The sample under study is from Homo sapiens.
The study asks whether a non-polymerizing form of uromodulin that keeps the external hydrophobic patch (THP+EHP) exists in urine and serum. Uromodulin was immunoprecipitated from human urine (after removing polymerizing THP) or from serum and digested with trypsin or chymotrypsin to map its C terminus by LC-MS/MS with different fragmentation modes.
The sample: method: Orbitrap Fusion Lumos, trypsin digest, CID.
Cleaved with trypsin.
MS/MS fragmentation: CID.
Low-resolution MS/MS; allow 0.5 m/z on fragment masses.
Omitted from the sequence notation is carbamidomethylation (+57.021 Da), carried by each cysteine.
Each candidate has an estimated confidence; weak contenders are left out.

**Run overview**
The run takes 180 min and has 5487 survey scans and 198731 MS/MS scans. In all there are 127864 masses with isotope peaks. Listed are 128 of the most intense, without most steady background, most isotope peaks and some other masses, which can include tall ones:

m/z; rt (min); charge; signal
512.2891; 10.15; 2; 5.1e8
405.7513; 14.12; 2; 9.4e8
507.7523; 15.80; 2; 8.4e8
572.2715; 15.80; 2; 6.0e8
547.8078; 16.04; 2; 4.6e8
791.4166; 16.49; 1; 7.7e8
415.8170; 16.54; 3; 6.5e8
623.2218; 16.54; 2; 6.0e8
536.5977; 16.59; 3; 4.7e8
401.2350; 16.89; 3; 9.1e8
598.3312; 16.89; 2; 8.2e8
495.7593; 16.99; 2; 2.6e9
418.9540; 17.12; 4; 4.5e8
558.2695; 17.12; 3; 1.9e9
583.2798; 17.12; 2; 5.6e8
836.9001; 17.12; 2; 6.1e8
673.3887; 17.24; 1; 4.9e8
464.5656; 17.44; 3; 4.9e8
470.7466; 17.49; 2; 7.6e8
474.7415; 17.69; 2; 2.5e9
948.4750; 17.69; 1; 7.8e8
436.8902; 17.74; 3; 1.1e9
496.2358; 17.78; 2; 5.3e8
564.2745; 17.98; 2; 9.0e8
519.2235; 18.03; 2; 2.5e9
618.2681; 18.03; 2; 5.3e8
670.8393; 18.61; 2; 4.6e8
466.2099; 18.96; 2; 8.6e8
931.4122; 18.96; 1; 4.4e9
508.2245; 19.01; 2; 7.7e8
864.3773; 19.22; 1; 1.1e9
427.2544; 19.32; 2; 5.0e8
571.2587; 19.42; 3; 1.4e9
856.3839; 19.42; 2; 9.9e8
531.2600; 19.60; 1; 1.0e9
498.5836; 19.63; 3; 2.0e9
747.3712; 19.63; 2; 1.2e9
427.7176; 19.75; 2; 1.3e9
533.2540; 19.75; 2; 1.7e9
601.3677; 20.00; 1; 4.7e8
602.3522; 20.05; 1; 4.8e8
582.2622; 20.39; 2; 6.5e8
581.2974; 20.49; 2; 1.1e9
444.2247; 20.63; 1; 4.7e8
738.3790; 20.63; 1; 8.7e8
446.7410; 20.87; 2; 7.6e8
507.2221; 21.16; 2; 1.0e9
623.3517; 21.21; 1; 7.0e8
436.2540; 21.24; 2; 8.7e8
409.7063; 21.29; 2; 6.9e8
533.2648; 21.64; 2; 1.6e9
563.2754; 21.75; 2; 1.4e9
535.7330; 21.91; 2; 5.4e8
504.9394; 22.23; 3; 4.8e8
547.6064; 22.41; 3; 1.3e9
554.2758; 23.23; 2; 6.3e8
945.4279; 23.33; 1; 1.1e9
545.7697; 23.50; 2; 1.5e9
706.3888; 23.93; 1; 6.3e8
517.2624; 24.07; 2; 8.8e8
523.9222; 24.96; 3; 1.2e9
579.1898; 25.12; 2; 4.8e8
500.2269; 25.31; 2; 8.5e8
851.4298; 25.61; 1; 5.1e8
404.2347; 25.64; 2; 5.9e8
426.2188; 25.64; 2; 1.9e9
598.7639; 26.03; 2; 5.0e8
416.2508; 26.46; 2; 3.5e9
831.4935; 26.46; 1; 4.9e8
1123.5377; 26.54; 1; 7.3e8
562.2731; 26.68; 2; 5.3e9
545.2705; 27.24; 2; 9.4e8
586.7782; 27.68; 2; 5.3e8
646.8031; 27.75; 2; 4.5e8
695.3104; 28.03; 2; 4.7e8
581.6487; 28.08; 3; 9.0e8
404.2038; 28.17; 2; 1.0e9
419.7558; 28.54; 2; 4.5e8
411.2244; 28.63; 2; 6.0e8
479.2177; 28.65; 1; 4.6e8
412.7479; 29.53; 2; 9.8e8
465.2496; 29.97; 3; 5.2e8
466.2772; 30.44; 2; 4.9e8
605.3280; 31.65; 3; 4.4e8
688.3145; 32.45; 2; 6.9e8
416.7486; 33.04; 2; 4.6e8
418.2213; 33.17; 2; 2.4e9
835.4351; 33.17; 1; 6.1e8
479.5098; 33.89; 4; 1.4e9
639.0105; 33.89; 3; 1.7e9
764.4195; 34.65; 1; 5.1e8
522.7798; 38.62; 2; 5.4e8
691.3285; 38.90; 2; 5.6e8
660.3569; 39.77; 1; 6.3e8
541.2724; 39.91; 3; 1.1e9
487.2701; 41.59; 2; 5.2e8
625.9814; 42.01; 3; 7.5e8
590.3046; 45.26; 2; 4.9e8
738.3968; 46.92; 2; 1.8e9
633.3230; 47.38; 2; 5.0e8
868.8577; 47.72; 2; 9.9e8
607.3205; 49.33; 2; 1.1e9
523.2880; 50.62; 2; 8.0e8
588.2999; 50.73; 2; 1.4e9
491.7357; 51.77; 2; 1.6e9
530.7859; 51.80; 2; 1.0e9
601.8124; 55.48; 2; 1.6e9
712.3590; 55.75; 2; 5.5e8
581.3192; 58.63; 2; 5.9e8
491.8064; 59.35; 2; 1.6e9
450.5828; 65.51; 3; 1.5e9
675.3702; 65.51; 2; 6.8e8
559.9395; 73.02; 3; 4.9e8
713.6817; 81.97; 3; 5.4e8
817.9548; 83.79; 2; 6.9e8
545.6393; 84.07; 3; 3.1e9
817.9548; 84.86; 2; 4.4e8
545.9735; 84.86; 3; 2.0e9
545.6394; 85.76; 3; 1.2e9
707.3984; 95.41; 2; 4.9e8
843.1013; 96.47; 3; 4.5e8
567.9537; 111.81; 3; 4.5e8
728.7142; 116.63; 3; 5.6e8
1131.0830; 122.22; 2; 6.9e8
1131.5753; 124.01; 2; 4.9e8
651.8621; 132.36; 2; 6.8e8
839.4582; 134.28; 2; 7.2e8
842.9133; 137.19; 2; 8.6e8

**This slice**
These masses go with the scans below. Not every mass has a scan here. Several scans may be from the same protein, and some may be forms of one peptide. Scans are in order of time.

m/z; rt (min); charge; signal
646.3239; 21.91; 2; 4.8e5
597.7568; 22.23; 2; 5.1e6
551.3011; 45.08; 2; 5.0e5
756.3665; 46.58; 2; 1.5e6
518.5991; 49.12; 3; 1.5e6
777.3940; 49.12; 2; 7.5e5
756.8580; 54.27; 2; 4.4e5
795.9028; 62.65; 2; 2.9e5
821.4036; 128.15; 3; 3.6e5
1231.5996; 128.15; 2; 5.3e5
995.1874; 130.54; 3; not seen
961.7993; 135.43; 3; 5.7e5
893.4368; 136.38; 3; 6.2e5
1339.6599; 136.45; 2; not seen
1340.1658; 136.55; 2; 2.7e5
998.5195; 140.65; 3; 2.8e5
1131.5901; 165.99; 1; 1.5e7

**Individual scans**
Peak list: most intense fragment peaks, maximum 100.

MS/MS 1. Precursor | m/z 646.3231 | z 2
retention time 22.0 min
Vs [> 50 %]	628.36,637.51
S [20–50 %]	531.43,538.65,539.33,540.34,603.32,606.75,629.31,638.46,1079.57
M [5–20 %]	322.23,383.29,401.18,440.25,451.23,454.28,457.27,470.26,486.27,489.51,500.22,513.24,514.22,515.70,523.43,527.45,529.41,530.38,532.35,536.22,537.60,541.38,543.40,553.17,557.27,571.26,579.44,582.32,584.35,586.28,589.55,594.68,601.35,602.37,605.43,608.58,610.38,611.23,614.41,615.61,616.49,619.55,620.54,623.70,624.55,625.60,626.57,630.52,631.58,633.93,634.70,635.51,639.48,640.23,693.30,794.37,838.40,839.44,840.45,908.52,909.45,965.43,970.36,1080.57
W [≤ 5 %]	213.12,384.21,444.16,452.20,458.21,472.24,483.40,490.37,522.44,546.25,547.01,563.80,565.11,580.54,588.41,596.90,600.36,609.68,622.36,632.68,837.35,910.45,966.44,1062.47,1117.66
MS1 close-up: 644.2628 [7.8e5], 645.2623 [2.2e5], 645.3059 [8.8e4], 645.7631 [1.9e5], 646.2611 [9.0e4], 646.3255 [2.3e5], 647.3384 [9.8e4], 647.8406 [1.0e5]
ID: IVNGNTNQEFR, confident
Protein: Protocadherin Fat 4 (FAT4, Q6V0I7)
Interpreted peaks: 637.51: prec-H2O^2 | 540.34: y9^2 | 531.43: y9-H2O^2 | 1079.57: y9 | 965.43: y8 | 582.32: b6-NH3 | 794.37: y6 | 322.23: y2 | 693.30: y5 | 451.23: y3 | 1080.57: y9+i | 908.52: y7 | 579.44: y4 | 970.36: b9 | 213.12: b2 | 1062.47: y9-NH3 | 1117.66: b10 | 966.44: y8+i

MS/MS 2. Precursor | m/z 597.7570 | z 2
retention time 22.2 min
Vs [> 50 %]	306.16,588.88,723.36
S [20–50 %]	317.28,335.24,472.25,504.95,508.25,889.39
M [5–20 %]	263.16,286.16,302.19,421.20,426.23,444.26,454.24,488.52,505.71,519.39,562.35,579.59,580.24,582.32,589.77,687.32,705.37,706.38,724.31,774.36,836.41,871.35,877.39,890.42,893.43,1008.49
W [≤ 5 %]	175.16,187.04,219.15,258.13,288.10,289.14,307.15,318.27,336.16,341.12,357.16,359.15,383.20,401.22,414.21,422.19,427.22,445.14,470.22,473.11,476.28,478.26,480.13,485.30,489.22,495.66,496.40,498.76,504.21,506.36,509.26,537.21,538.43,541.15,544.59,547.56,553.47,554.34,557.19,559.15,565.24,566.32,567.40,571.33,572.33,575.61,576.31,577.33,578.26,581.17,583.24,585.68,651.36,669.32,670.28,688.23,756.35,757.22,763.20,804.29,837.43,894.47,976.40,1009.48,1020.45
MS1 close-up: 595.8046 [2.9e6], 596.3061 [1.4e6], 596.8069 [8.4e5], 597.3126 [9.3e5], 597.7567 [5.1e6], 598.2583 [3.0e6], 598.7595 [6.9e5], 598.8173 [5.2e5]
ID: ADDGLQSSDMR, confident
Protein: Protocadherin Fat 4 (FAT4, Q6V0I7)
Interpreted peaks: 723.36: y6 | 306.16: y2 | 588.88: prec-H2O^2 | 504.95: y9^2 | 472.25: b5 | 889.39: b9 | 508.25: y4 | 724.31: y6+i | 454.24: b5-H2O | 893.43: y8 | 444.26: a5 | 421.20: y3 | 706.38: y6-NH3 | 1008.49: y9 | 582.32: b6-H2O | 687.32: b7 | 836.41: y7 | 302.19: b3 | 890.42: b9+i | 705.37: y6-H2O | 871.35: b9-H2O | 774.36: b8 | 669.32: b7-H2O | 473.11: b5+i | 1020.45: b10 | 578.26: y5-NH3 | 359.15: b4 | 341.12: b4-H2O | 577.33: y5-H2O | 509.26: y4+i | 422.19: y3+i | 837.43: y7+i | 894.47: y8+i | 688.23: b7+i | 756.35: b8-H2O | 175.16: y1 | 1009.48: y9+i

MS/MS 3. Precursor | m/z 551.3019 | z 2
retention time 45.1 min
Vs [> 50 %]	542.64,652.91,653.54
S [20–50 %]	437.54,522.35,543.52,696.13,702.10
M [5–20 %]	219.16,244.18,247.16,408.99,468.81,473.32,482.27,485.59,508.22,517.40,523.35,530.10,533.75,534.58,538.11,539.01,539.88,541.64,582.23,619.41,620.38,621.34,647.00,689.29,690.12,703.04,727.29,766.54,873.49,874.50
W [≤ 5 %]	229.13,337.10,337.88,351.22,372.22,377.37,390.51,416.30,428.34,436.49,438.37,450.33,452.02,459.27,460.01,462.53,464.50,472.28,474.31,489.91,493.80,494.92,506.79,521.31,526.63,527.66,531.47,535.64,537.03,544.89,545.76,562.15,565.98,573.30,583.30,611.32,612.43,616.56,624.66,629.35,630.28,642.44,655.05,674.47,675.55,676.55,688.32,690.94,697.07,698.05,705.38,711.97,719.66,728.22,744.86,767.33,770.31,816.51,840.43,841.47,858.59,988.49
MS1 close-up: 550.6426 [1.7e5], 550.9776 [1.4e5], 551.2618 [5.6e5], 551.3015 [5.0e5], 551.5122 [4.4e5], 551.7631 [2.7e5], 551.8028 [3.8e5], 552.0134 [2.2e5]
ID: LDGPVFTQPK, confident
Protein: Protocadherin Fat 4 (FAT4, Q6V0I7)
Interpreted peaks: 542.64: prec-H2O^2 | 437.54: y8^2 | 473.32: y4 | 620.38: y5 | 873.49: y8 | 244.18: y2 | 482.27: b5 | 474.31: y4+i | 841.47: b8-NH3 | 372.22: y3 | 629.35: b6 | 840.43: b8-H2O | 229.13: b2 | 816.51: y7 | 858.59: b8 | 611.32: b6-H2O | 988.49: y9

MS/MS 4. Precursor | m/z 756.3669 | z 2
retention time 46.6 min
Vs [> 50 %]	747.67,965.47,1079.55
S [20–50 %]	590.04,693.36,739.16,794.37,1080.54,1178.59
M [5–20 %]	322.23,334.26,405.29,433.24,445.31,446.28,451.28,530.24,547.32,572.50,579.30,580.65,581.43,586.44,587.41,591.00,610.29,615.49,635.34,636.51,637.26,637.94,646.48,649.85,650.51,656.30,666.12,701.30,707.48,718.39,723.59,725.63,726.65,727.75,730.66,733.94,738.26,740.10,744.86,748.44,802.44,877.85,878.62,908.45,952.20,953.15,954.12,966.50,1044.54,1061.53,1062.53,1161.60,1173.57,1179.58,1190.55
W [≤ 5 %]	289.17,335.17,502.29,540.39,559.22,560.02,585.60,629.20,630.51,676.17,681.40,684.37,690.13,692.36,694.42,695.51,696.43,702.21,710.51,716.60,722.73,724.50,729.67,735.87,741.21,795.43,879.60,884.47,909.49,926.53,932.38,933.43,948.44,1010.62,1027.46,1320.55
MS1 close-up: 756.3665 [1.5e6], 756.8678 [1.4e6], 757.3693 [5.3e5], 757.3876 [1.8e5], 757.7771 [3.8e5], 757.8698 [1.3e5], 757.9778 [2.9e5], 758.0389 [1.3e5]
Relative to scan 1, this peptide measures about 220.09 Da heavier. Recurring here: scan 1's y2, y3, y4, y5, y6, y7, y8 and y9. Moved by the same mass: that scan's b2 to 433.24 (b4 here), b9 to 1190.55 (b11 here).
ID: YGIVNGNTNQEFR, confident
Protein: Protocadherin Fat 4 (FAT4, Q6V0I7)
Interpreted peaks: 1079.55: y9 | 747.67: prec-H2O^2 | 965.47: y8 | 1178.59: y10 | 794.37: y6 | 693.36: y5 | 590.04: y10^2 | 1080.54: y9+i | 908.45: y7 | 334.26: b3 | 587.41: b6-NH3 | 1062.53: y9-NH3 | 966.50: y8+i | 322.23: y2 | 451.28: y3 | 405.29: a4 | 433.24: b4 | 579.30: y4 | 646.48: y11^2 | 530.24: b5-NH3 | 1179.58: y10+i | 1161.60: y10-NH3 | 802.44: b8-NH3 | 701.30: b7-NH3 | 1044.54: b10-NH3 | 547.32: b5 | 1190.55: b11 | 718.39: b7 | 1173.57: b11-NH3 | 948.44: y8-NH3 | 795.43: y6+i | 702.21: b7-NH3+i | 694.42: y5+i | 909.49: y7+i | 1320.55: b12-NH3

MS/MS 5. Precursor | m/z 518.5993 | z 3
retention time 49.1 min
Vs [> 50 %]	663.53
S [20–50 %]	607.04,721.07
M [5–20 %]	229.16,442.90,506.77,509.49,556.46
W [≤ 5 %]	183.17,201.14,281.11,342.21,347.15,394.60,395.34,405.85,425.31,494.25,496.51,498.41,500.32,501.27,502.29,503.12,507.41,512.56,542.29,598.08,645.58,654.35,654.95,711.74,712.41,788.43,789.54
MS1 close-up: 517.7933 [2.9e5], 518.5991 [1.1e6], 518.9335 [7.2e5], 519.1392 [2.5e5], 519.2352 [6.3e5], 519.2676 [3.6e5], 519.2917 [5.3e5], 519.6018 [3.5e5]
ID: IN(deam)ITVSDVNDHTPK, confident
Protein: Protocadherin Fat 4 (FAT4, Q6V0I7)
Interpreted peaks: 663.53: y12^2 | 607.04: y11^2 | 721.07: y13^2 | 556.46: y10^2 | 506.77: y9^2 | 229.16: b2 | 425.31: b4-H2O | 201.14: a2 | 405.85: y7^2 | 342.21: b3 | 542.29: b5

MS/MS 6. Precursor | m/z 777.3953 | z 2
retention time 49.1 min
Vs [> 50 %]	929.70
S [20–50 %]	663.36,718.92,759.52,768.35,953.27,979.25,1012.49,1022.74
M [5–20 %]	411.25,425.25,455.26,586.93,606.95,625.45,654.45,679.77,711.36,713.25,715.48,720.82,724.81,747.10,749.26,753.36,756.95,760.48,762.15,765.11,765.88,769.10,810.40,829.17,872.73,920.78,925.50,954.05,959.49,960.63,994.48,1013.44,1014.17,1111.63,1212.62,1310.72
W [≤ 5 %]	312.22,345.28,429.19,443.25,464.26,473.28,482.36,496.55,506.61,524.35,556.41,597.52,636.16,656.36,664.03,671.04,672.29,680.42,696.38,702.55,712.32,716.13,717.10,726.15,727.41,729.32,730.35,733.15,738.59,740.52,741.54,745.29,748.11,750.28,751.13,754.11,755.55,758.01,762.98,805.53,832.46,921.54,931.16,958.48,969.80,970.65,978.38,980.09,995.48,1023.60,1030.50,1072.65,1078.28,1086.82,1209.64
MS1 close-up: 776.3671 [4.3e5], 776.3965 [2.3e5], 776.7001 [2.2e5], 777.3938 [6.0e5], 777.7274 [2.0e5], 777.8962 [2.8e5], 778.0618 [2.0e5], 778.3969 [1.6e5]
ID: IN(deam)ITVSDVNDHTPK, confident
Protein: Protocadherin Fat 4 (FAT4, Q6V0I7)
Interpreted peaks: 1012.49: y9 | 768.35: prec-H2O^2 | 663.36: y12^2 | 1111.63: y10 | 606.95: y11^2 | 1013.44: y9+i | 810.40: y7 | 925.50: y8 | 1212.62: y11 | 425.25: b4-H2O | 711.36: y6 | 994.48: y9-H2O | 1310.72: b12 | 524.35: b5-H2O | 1209.64: b11 | 443.25: b4 | 1072.65: b10 | 482.36: y4 | 727.41: b7-NH3 | 712.32: y6+i | 345.28: y3 | 464.26: y4-H2O

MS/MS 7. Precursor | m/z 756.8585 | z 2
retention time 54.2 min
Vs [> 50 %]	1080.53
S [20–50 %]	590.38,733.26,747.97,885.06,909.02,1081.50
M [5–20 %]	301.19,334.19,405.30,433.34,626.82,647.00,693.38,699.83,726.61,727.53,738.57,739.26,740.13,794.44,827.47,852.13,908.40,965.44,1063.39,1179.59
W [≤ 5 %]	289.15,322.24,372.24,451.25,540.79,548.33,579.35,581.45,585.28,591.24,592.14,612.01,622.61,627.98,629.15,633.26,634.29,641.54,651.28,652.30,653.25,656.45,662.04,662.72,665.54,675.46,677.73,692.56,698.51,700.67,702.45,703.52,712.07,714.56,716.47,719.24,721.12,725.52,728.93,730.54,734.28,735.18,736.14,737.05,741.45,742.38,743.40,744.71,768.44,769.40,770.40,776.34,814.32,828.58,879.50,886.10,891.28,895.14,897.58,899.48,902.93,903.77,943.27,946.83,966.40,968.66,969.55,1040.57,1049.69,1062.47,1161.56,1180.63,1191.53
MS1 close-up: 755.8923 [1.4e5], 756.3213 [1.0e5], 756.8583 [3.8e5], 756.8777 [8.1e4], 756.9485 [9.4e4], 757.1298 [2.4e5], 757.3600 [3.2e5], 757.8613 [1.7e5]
Against scan 4, this peptide measures about 0.98 Da heavier. The peaks in common include scan 4's y2, y3, y4, y5, y6, y7, y8 and y10^2.
ID: YGIVN(deam)GNTNQEFR, confident
Protein: Protocadherin Fat 4 (FAT4, Q6V0I7)
Interpreted peaks: 1080.53: y9 | 590.38: y10^2 | 747.97: prec-H2O^2 | 1081.50: y9+i | 908.40: y7 | 334.19: b3 | 965.44: y8 | 1179.59: y10 | 405.30: a4 | 433.34: b4 | 693.38: y5 | 794.44: y6 | 548.33: b5 | 1180.63: y10+i | 451.25: y3 | 322.24: y2 | 1191.53: b11 | 966.40: y8+i | 579.35: y4 | 702.45: b7-NH3 | 1161.56: y10-H2O

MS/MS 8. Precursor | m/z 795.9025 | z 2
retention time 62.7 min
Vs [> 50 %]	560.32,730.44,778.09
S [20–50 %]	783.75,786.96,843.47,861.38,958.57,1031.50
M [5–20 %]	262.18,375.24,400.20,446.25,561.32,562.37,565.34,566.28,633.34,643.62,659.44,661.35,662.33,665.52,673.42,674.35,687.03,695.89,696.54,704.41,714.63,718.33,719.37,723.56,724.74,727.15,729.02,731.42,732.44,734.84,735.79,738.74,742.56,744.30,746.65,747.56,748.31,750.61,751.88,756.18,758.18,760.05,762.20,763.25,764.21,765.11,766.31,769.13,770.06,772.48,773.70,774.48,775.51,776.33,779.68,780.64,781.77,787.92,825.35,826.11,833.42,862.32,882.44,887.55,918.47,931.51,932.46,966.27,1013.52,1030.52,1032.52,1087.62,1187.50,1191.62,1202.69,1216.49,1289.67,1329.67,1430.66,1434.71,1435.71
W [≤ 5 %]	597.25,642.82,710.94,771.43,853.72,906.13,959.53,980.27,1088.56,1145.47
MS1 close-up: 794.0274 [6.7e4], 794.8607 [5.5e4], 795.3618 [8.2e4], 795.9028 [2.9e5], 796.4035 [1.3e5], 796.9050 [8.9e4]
ID: VTTSDEDIGINAISR, confident
Protein: Protocadherin Fat 4 (FAT4, Q6V0I7)
Interpreted peaks: 730.44: y7 | 560.32: y5 | 786.96: prec-H2O^2 | 843.47: y8 | 1031.50: b10 | 861.38: b8 | 958.57: y9 | 695.89: y13^2 | 561.32: y5+i | 731.42: y7+i | 673.42: y6 | 1087.62: y10 | 748.31: b7 | 746.65: y14^2 | 687.03: y13-H2O^2 | 1013.52: b10-H2O | 1329.67: b13 | 446.25: y4 | 1202.69: y11 | 1289.67: y12 | 833.42: a8 | 262.18: y2 | 918.47: b9 | 633.34: b6 | 1216.49: b12 | 674.35: y6+i | 862.32: b8+i | 1032.52: b10+i | 375.24: y3 | 1145.47: b11 | 1088.56: y10+i | 959.53: y9+i

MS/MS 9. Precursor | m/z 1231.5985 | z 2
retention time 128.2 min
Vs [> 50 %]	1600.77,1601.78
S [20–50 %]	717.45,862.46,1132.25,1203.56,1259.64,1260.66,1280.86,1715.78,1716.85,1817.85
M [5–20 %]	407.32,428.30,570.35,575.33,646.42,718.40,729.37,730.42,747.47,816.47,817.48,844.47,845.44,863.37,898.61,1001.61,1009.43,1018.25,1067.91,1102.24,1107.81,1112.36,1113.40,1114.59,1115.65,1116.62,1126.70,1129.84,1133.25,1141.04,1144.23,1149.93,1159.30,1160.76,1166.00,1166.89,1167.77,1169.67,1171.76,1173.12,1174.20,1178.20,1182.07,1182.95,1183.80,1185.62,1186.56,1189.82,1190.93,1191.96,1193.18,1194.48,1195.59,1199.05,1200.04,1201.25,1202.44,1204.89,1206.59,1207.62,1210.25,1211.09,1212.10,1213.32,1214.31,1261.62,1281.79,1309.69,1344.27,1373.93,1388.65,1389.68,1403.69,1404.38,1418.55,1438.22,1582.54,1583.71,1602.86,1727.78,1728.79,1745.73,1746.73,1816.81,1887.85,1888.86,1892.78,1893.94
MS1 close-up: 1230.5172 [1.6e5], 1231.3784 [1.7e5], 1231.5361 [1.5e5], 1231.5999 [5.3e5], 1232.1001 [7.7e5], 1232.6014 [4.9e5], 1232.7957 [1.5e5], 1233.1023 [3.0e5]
ID: VTQVFATDPDEGSNGQVFYFIK, confident
Protein: Protocadherin Fat 4 (FAT4, Q6V0I7)
Interpreted peaks: 1601.78: y14+i | 1600.77: y14 | 1716.85: y15+i | 862.46: b8 | 1203.56: b11 | 1715.78: y15 | 1817.85: y16+i | 717.45: y5 | 1260.66: b12 | 1259.64: y11 | 1888.86: y17+i | 844.47: b8-H2O | 1816.81: y16 | 1018.25: y18^2 | 1182.07: y21^2 | 1887.85: y17 | 1001.61: y8 | 729.37: b7-H2O | 1746.73: b17+i | 570.35: y4 | 863.37: b8+i | 747.47: b7 | 646.42: b6 | 1745.73: b17 | 718.40: y5+i | 816.47: y6 | 1388.65: y12 | 1186.56: b11-NH3 | 407.32: y3 | 1115.65: y9 | 575.33: b5 | 1893.94: b18+i | 1727.78: b17-H2O | 1583.71: y14-NH3 | 1116.62: y9+i | 428.30: b4 | 1892.78: b18 | 1261.62: b12+i

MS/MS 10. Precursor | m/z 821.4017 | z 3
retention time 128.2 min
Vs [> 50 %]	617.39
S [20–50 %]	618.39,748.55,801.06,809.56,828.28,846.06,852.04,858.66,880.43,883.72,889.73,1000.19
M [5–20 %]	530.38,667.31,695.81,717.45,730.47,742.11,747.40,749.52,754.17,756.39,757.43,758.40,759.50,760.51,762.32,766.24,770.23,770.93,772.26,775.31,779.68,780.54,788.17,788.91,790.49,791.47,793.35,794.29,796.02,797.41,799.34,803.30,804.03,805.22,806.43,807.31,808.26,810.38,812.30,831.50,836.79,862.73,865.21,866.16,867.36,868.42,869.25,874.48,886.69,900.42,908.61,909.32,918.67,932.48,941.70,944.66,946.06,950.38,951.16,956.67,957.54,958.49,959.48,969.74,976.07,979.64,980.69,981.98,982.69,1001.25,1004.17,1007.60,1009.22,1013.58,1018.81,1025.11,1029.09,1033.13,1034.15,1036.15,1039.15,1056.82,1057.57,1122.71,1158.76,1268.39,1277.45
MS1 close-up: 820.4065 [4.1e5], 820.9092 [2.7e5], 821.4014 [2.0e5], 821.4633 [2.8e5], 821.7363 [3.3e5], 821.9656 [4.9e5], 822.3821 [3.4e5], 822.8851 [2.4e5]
ID: VTQVFATDPDEGSNGQVFYFIK, probable
Protein: Protocadherin Fat 4 (FAT4, Q6V0I7)
Interpreted peaks: 858.66: y15^2 | 801.06: y14^2 | 944.66: y7 or y17^2 | 717.45: y5 | 1158.76: b21^2 | 747.40: b7

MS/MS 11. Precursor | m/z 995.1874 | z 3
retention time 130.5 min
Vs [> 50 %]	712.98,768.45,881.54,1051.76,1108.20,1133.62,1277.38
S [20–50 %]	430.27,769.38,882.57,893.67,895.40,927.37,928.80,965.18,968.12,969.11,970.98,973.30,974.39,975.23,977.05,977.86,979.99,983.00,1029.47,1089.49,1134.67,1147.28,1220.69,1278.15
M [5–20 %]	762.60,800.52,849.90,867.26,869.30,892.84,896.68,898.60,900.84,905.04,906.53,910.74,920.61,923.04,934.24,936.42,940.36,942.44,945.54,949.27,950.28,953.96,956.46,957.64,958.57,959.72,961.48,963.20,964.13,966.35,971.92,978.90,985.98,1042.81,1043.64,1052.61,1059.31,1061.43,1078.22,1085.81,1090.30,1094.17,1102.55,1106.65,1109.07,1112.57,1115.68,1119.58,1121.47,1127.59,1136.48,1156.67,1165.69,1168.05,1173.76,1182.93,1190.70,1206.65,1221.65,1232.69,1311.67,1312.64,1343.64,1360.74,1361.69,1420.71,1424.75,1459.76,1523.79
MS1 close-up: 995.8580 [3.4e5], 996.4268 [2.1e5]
ID: ALDRESQSFYNLVVQVHDLPQIPASR with an M+1 precursor, confident
Protein: Protocadherin Fat 4 (FAT4, Q6V0I7)
Interpreted peaks: 768.45: y7 | 1108.20: b19^2 | 1051.76: b18^2 | 1133.62: y10 | 1277.38: b22^2 | 881.54: y8 | 712.98: b12^2 | 975.23: y17^2 | 1134.67: y10+i | 769.38: y7+i | 882.57: y8+i | 430.27: y4 | 1220.69: b21^2 | 893.67: y16^2 | 1232.69: y11 | 1459.76: y13 | 1360.74: y12 | 1523.79: b13 | 1311.67: b11 | 1361.69: y12+i | 1424.75: b12 | 1312.64: b11+i | 762.60: b13^2

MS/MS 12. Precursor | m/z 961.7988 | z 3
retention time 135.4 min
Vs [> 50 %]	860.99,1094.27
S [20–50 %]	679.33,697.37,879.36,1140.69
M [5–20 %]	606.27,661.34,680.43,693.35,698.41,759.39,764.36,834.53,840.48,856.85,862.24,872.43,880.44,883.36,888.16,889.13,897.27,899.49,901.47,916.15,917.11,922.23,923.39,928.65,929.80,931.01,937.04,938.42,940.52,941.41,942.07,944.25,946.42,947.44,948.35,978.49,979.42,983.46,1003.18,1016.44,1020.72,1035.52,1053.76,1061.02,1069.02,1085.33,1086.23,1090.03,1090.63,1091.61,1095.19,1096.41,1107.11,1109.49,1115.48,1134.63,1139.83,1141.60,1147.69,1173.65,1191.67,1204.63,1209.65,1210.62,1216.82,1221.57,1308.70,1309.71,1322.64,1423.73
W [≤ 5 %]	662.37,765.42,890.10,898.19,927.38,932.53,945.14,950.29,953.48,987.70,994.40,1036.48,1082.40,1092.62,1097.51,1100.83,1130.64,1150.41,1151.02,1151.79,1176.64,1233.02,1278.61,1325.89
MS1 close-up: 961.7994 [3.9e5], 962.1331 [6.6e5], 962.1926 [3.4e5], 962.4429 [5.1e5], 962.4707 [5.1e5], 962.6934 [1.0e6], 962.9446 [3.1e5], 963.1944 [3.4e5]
ID: AYFTTIPEDAPTGTDVLLVN(deam)ASDADASK, probable
Protein: Protocadherin Fat 4 (FAT4, Q6V0I7)
Interpreted peaks: 1094.27: y22^2 | 697.37: b6 | 879.36: y9 | 679.33: b6-H2O | 1096.41: b21^2 | 693.35: y7 | 888.16: y18^2 or b17-H2O^2 | 606.27: y6 | 978.49: y10 | 1003.18: b19^2 | 1091.61: y11 | 698.41: b6+i | 680.43: b6-H2O+i | 880.44: y9+i | 764.36: y8 | 1204.63: y12 | 979.42: y10+i | 1109.49: b10 | 1092.62: y11+i | 765.42: y8+i

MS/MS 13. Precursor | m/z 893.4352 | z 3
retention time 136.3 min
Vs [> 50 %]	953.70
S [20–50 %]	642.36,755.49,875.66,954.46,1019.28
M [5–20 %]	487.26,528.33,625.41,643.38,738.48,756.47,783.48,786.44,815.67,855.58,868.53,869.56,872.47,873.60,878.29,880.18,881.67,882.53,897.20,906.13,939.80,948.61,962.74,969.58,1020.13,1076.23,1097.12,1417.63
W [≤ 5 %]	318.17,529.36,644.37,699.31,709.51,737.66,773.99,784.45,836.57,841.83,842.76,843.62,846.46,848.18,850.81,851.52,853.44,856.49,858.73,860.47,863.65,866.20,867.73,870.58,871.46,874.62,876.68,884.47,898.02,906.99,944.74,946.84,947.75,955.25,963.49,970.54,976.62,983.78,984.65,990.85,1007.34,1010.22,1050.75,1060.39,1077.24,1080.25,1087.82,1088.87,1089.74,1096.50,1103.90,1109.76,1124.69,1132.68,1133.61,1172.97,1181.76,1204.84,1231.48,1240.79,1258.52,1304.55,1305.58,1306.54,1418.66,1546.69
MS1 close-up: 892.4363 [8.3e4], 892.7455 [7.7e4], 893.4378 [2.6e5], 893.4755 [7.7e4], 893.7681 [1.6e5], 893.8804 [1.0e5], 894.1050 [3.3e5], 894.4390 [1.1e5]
ID: AQATDPDSGPNSYIEYTLLNPLGNK, confident
Protein: Protocadherin Fat 4 (FAT4, Q6V0I7)
Interpreted peaks: 953.70: b18-H2O^2 | 642.36: y6 | 755.49: y7 | 1019.28: b19^2 | 528.33: y5 | 897.20: b17-H2O^2 | 756.47: y7+i | 643.38: y6+i | 906.13: b17^2 | 962.74: b18^2 | 868.53: y8 | 487.26: b5 | 969.58: y9 | 786.44: b8 | 869.56: y8+i | 1417.63: b14 | 1132.68: y10 | 1133.61: y10+i | 1304.55: b13 | 1546.69: b15 | 1418.66: b14+i | 529.36: y5+i | 851.52: y8-NH3 | 318.17: y3 | 970.54: y9+i | 699.31: b7 | 1305.58: b13+i

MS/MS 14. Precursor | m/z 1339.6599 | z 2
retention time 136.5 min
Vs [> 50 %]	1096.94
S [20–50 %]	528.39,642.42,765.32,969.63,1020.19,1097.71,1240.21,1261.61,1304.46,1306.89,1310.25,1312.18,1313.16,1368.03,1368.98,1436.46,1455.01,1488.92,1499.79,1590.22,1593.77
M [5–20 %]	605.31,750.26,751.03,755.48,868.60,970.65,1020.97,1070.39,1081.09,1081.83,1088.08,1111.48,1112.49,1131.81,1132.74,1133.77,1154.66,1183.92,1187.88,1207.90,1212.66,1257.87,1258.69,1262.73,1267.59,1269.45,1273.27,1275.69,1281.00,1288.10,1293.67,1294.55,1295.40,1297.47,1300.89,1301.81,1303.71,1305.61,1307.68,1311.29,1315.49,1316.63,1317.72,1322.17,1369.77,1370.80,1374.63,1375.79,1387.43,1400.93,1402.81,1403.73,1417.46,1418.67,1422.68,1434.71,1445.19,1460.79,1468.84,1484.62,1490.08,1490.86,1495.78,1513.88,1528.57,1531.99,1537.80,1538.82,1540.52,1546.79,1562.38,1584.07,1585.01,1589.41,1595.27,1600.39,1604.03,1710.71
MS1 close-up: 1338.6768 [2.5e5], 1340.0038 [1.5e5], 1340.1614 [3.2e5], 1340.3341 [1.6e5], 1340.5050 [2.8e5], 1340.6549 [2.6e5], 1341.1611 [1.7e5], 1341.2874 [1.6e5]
The same neutral mass as scan 13, in a different charge state and at about the same time. Shared peaks include scan 13's b15, y5, y6, y7, y8, y9 and y10.
ID: AQATDPDSGPNSYIEYTLLNPLGNK, probable
Protein: Protocadherin Fat 4 (FAT4, Q6V0I7)
Interpreted peaks: 1096.94: y20^2 | 1261.61: y11 | 642.42: y6 | 1240.21: y23^2 | 969.63: y9 | 528.39: y5 | 1262.73: y11+i | 1132.74: y10 | 970.65: y9+i | 1537.80: y13 | 1538.82: y13+i | 1133.77: y10+i | 1546.79: b15 | 868.60: y8 | 755.48: y7

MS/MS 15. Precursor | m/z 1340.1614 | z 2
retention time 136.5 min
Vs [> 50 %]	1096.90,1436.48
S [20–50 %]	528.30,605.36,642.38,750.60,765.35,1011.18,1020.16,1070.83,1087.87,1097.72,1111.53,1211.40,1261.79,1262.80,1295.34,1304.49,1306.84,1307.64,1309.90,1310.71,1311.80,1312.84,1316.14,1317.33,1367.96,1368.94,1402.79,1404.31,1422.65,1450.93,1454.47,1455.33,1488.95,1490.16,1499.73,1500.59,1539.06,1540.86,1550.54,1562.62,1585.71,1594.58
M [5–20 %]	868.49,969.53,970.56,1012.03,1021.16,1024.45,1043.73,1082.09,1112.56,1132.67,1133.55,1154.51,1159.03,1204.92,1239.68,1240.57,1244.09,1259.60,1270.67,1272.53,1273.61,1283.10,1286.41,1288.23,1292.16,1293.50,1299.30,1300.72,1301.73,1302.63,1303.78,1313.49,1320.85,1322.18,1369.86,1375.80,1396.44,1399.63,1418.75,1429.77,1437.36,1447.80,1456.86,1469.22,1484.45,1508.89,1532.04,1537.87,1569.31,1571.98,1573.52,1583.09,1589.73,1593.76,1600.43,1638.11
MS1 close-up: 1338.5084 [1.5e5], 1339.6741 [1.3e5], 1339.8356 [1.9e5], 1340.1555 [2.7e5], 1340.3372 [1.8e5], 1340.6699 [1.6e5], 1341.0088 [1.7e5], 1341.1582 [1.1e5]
ID: AQATDPDSGPNSYIEYTLLNPLGNK with an M+1 precursor, possible
Protein: Protocadherin Fat 4 (FAT4, Q6V0I7), if the peptide is right
Interpreted peaks: 1096.90: y20^2 | 1304.49: b13 | 642.38: y6 | 1261.79: y11 | 528.30: y5 | 1132.67: y10 | 969.53: y9 | 1537.87: y13 | 1399.63: b14-H2O | 868.49: y8 | 970.56: y9+i

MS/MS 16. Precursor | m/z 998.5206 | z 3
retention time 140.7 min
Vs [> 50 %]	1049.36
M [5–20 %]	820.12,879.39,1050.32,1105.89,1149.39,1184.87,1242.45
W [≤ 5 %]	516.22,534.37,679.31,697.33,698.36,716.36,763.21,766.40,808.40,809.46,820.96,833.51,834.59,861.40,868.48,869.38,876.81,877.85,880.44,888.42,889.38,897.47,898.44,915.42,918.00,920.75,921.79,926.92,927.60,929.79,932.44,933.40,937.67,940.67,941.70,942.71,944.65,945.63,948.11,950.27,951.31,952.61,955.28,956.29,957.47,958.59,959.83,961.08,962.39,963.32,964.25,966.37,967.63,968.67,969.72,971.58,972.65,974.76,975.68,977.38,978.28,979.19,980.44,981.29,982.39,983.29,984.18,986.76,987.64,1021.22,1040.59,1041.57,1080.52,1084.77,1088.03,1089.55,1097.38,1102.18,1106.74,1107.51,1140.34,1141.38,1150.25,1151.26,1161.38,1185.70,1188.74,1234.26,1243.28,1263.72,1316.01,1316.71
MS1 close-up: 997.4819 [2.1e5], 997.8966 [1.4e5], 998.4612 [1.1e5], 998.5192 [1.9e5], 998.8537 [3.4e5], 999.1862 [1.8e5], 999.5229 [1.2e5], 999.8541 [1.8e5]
ID: YSIM(ox)DASLPFTINPSTGDIVISRPLNR, probable
Protein: Protocadherin Fat 4 (FAT4, Q6V0I7)
Interpreted peaks: 1049.36: y19^2 | 1149.39: y21^2 | 1105.89: y20^2 | 879.39: b8-H2O | 820.12: y15^2 | 1184.87: y22^2 | 1316.01: y24^2 | 763.21: y14^2 | 880.44: b8-H2O+i

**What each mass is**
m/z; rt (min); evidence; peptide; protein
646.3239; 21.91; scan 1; IVNGNTNQEFR; FAT4
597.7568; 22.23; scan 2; ADDGLQSSDMR; FAT4
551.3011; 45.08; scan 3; LDGPVFTQPK; FAT4
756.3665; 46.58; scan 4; YGIVNGNTNQEFR; FAT4
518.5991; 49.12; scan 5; IN(deam)ITVSDVNDHTPK; FAT4
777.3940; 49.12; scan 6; IN(deam)ITVSDVNDHTPK; FAT4
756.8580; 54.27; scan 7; YGIVN(deam)GNTNQEFR; FAT4
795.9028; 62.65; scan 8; VTTSDEDIGINAISR; FAT4
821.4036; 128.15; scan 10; VTQVFATDPDEGSNGQVFYFIK; FAT4
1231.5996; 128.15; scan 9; VTQVFATDPDEGSNGQVFYFIK; FAT4
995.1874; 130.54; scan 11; ALDRESQSFYNLVVQVHDLPQIPASR with an M+1 precursor; FAT4
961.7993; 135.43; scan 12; AYFTTIPEDAPTGTDVLLVN(deam)ASDADASK; FAT4
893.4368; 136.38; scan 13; AQATDPDSGPNSYIEYTLLNPLGNK; FAT4
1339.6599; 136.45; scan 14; AQATDPDSGPNSYIEYTLLNPLGNK; FAT4
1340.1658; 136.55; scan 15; AQATDPDSGPNSYIEYTLLNPLGNK with an M+1 precursor (uncertain); FAT4, if the peptide is right
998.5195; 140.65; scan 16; YSIM(ox)DASLPFTINPSTGDIVISRPLNR; FAT4
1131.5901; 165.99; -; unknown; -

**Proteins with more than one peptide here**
- Scans 1, 2, 3, 4, 5, 6, 7, 8, 9, 10, 11, 12, 13, 14 and 16: 11 peptides of Protocadherin Fat 4 (FAT4, Q6V0I7). These scans cover residues 1624-1633, 1816-1840, 2005-2030, 2072-2096, 2191-2203, 2368-2395, 2794-2835 and 2891-2912 of its 4981 residues. Scan 15 may belong here too.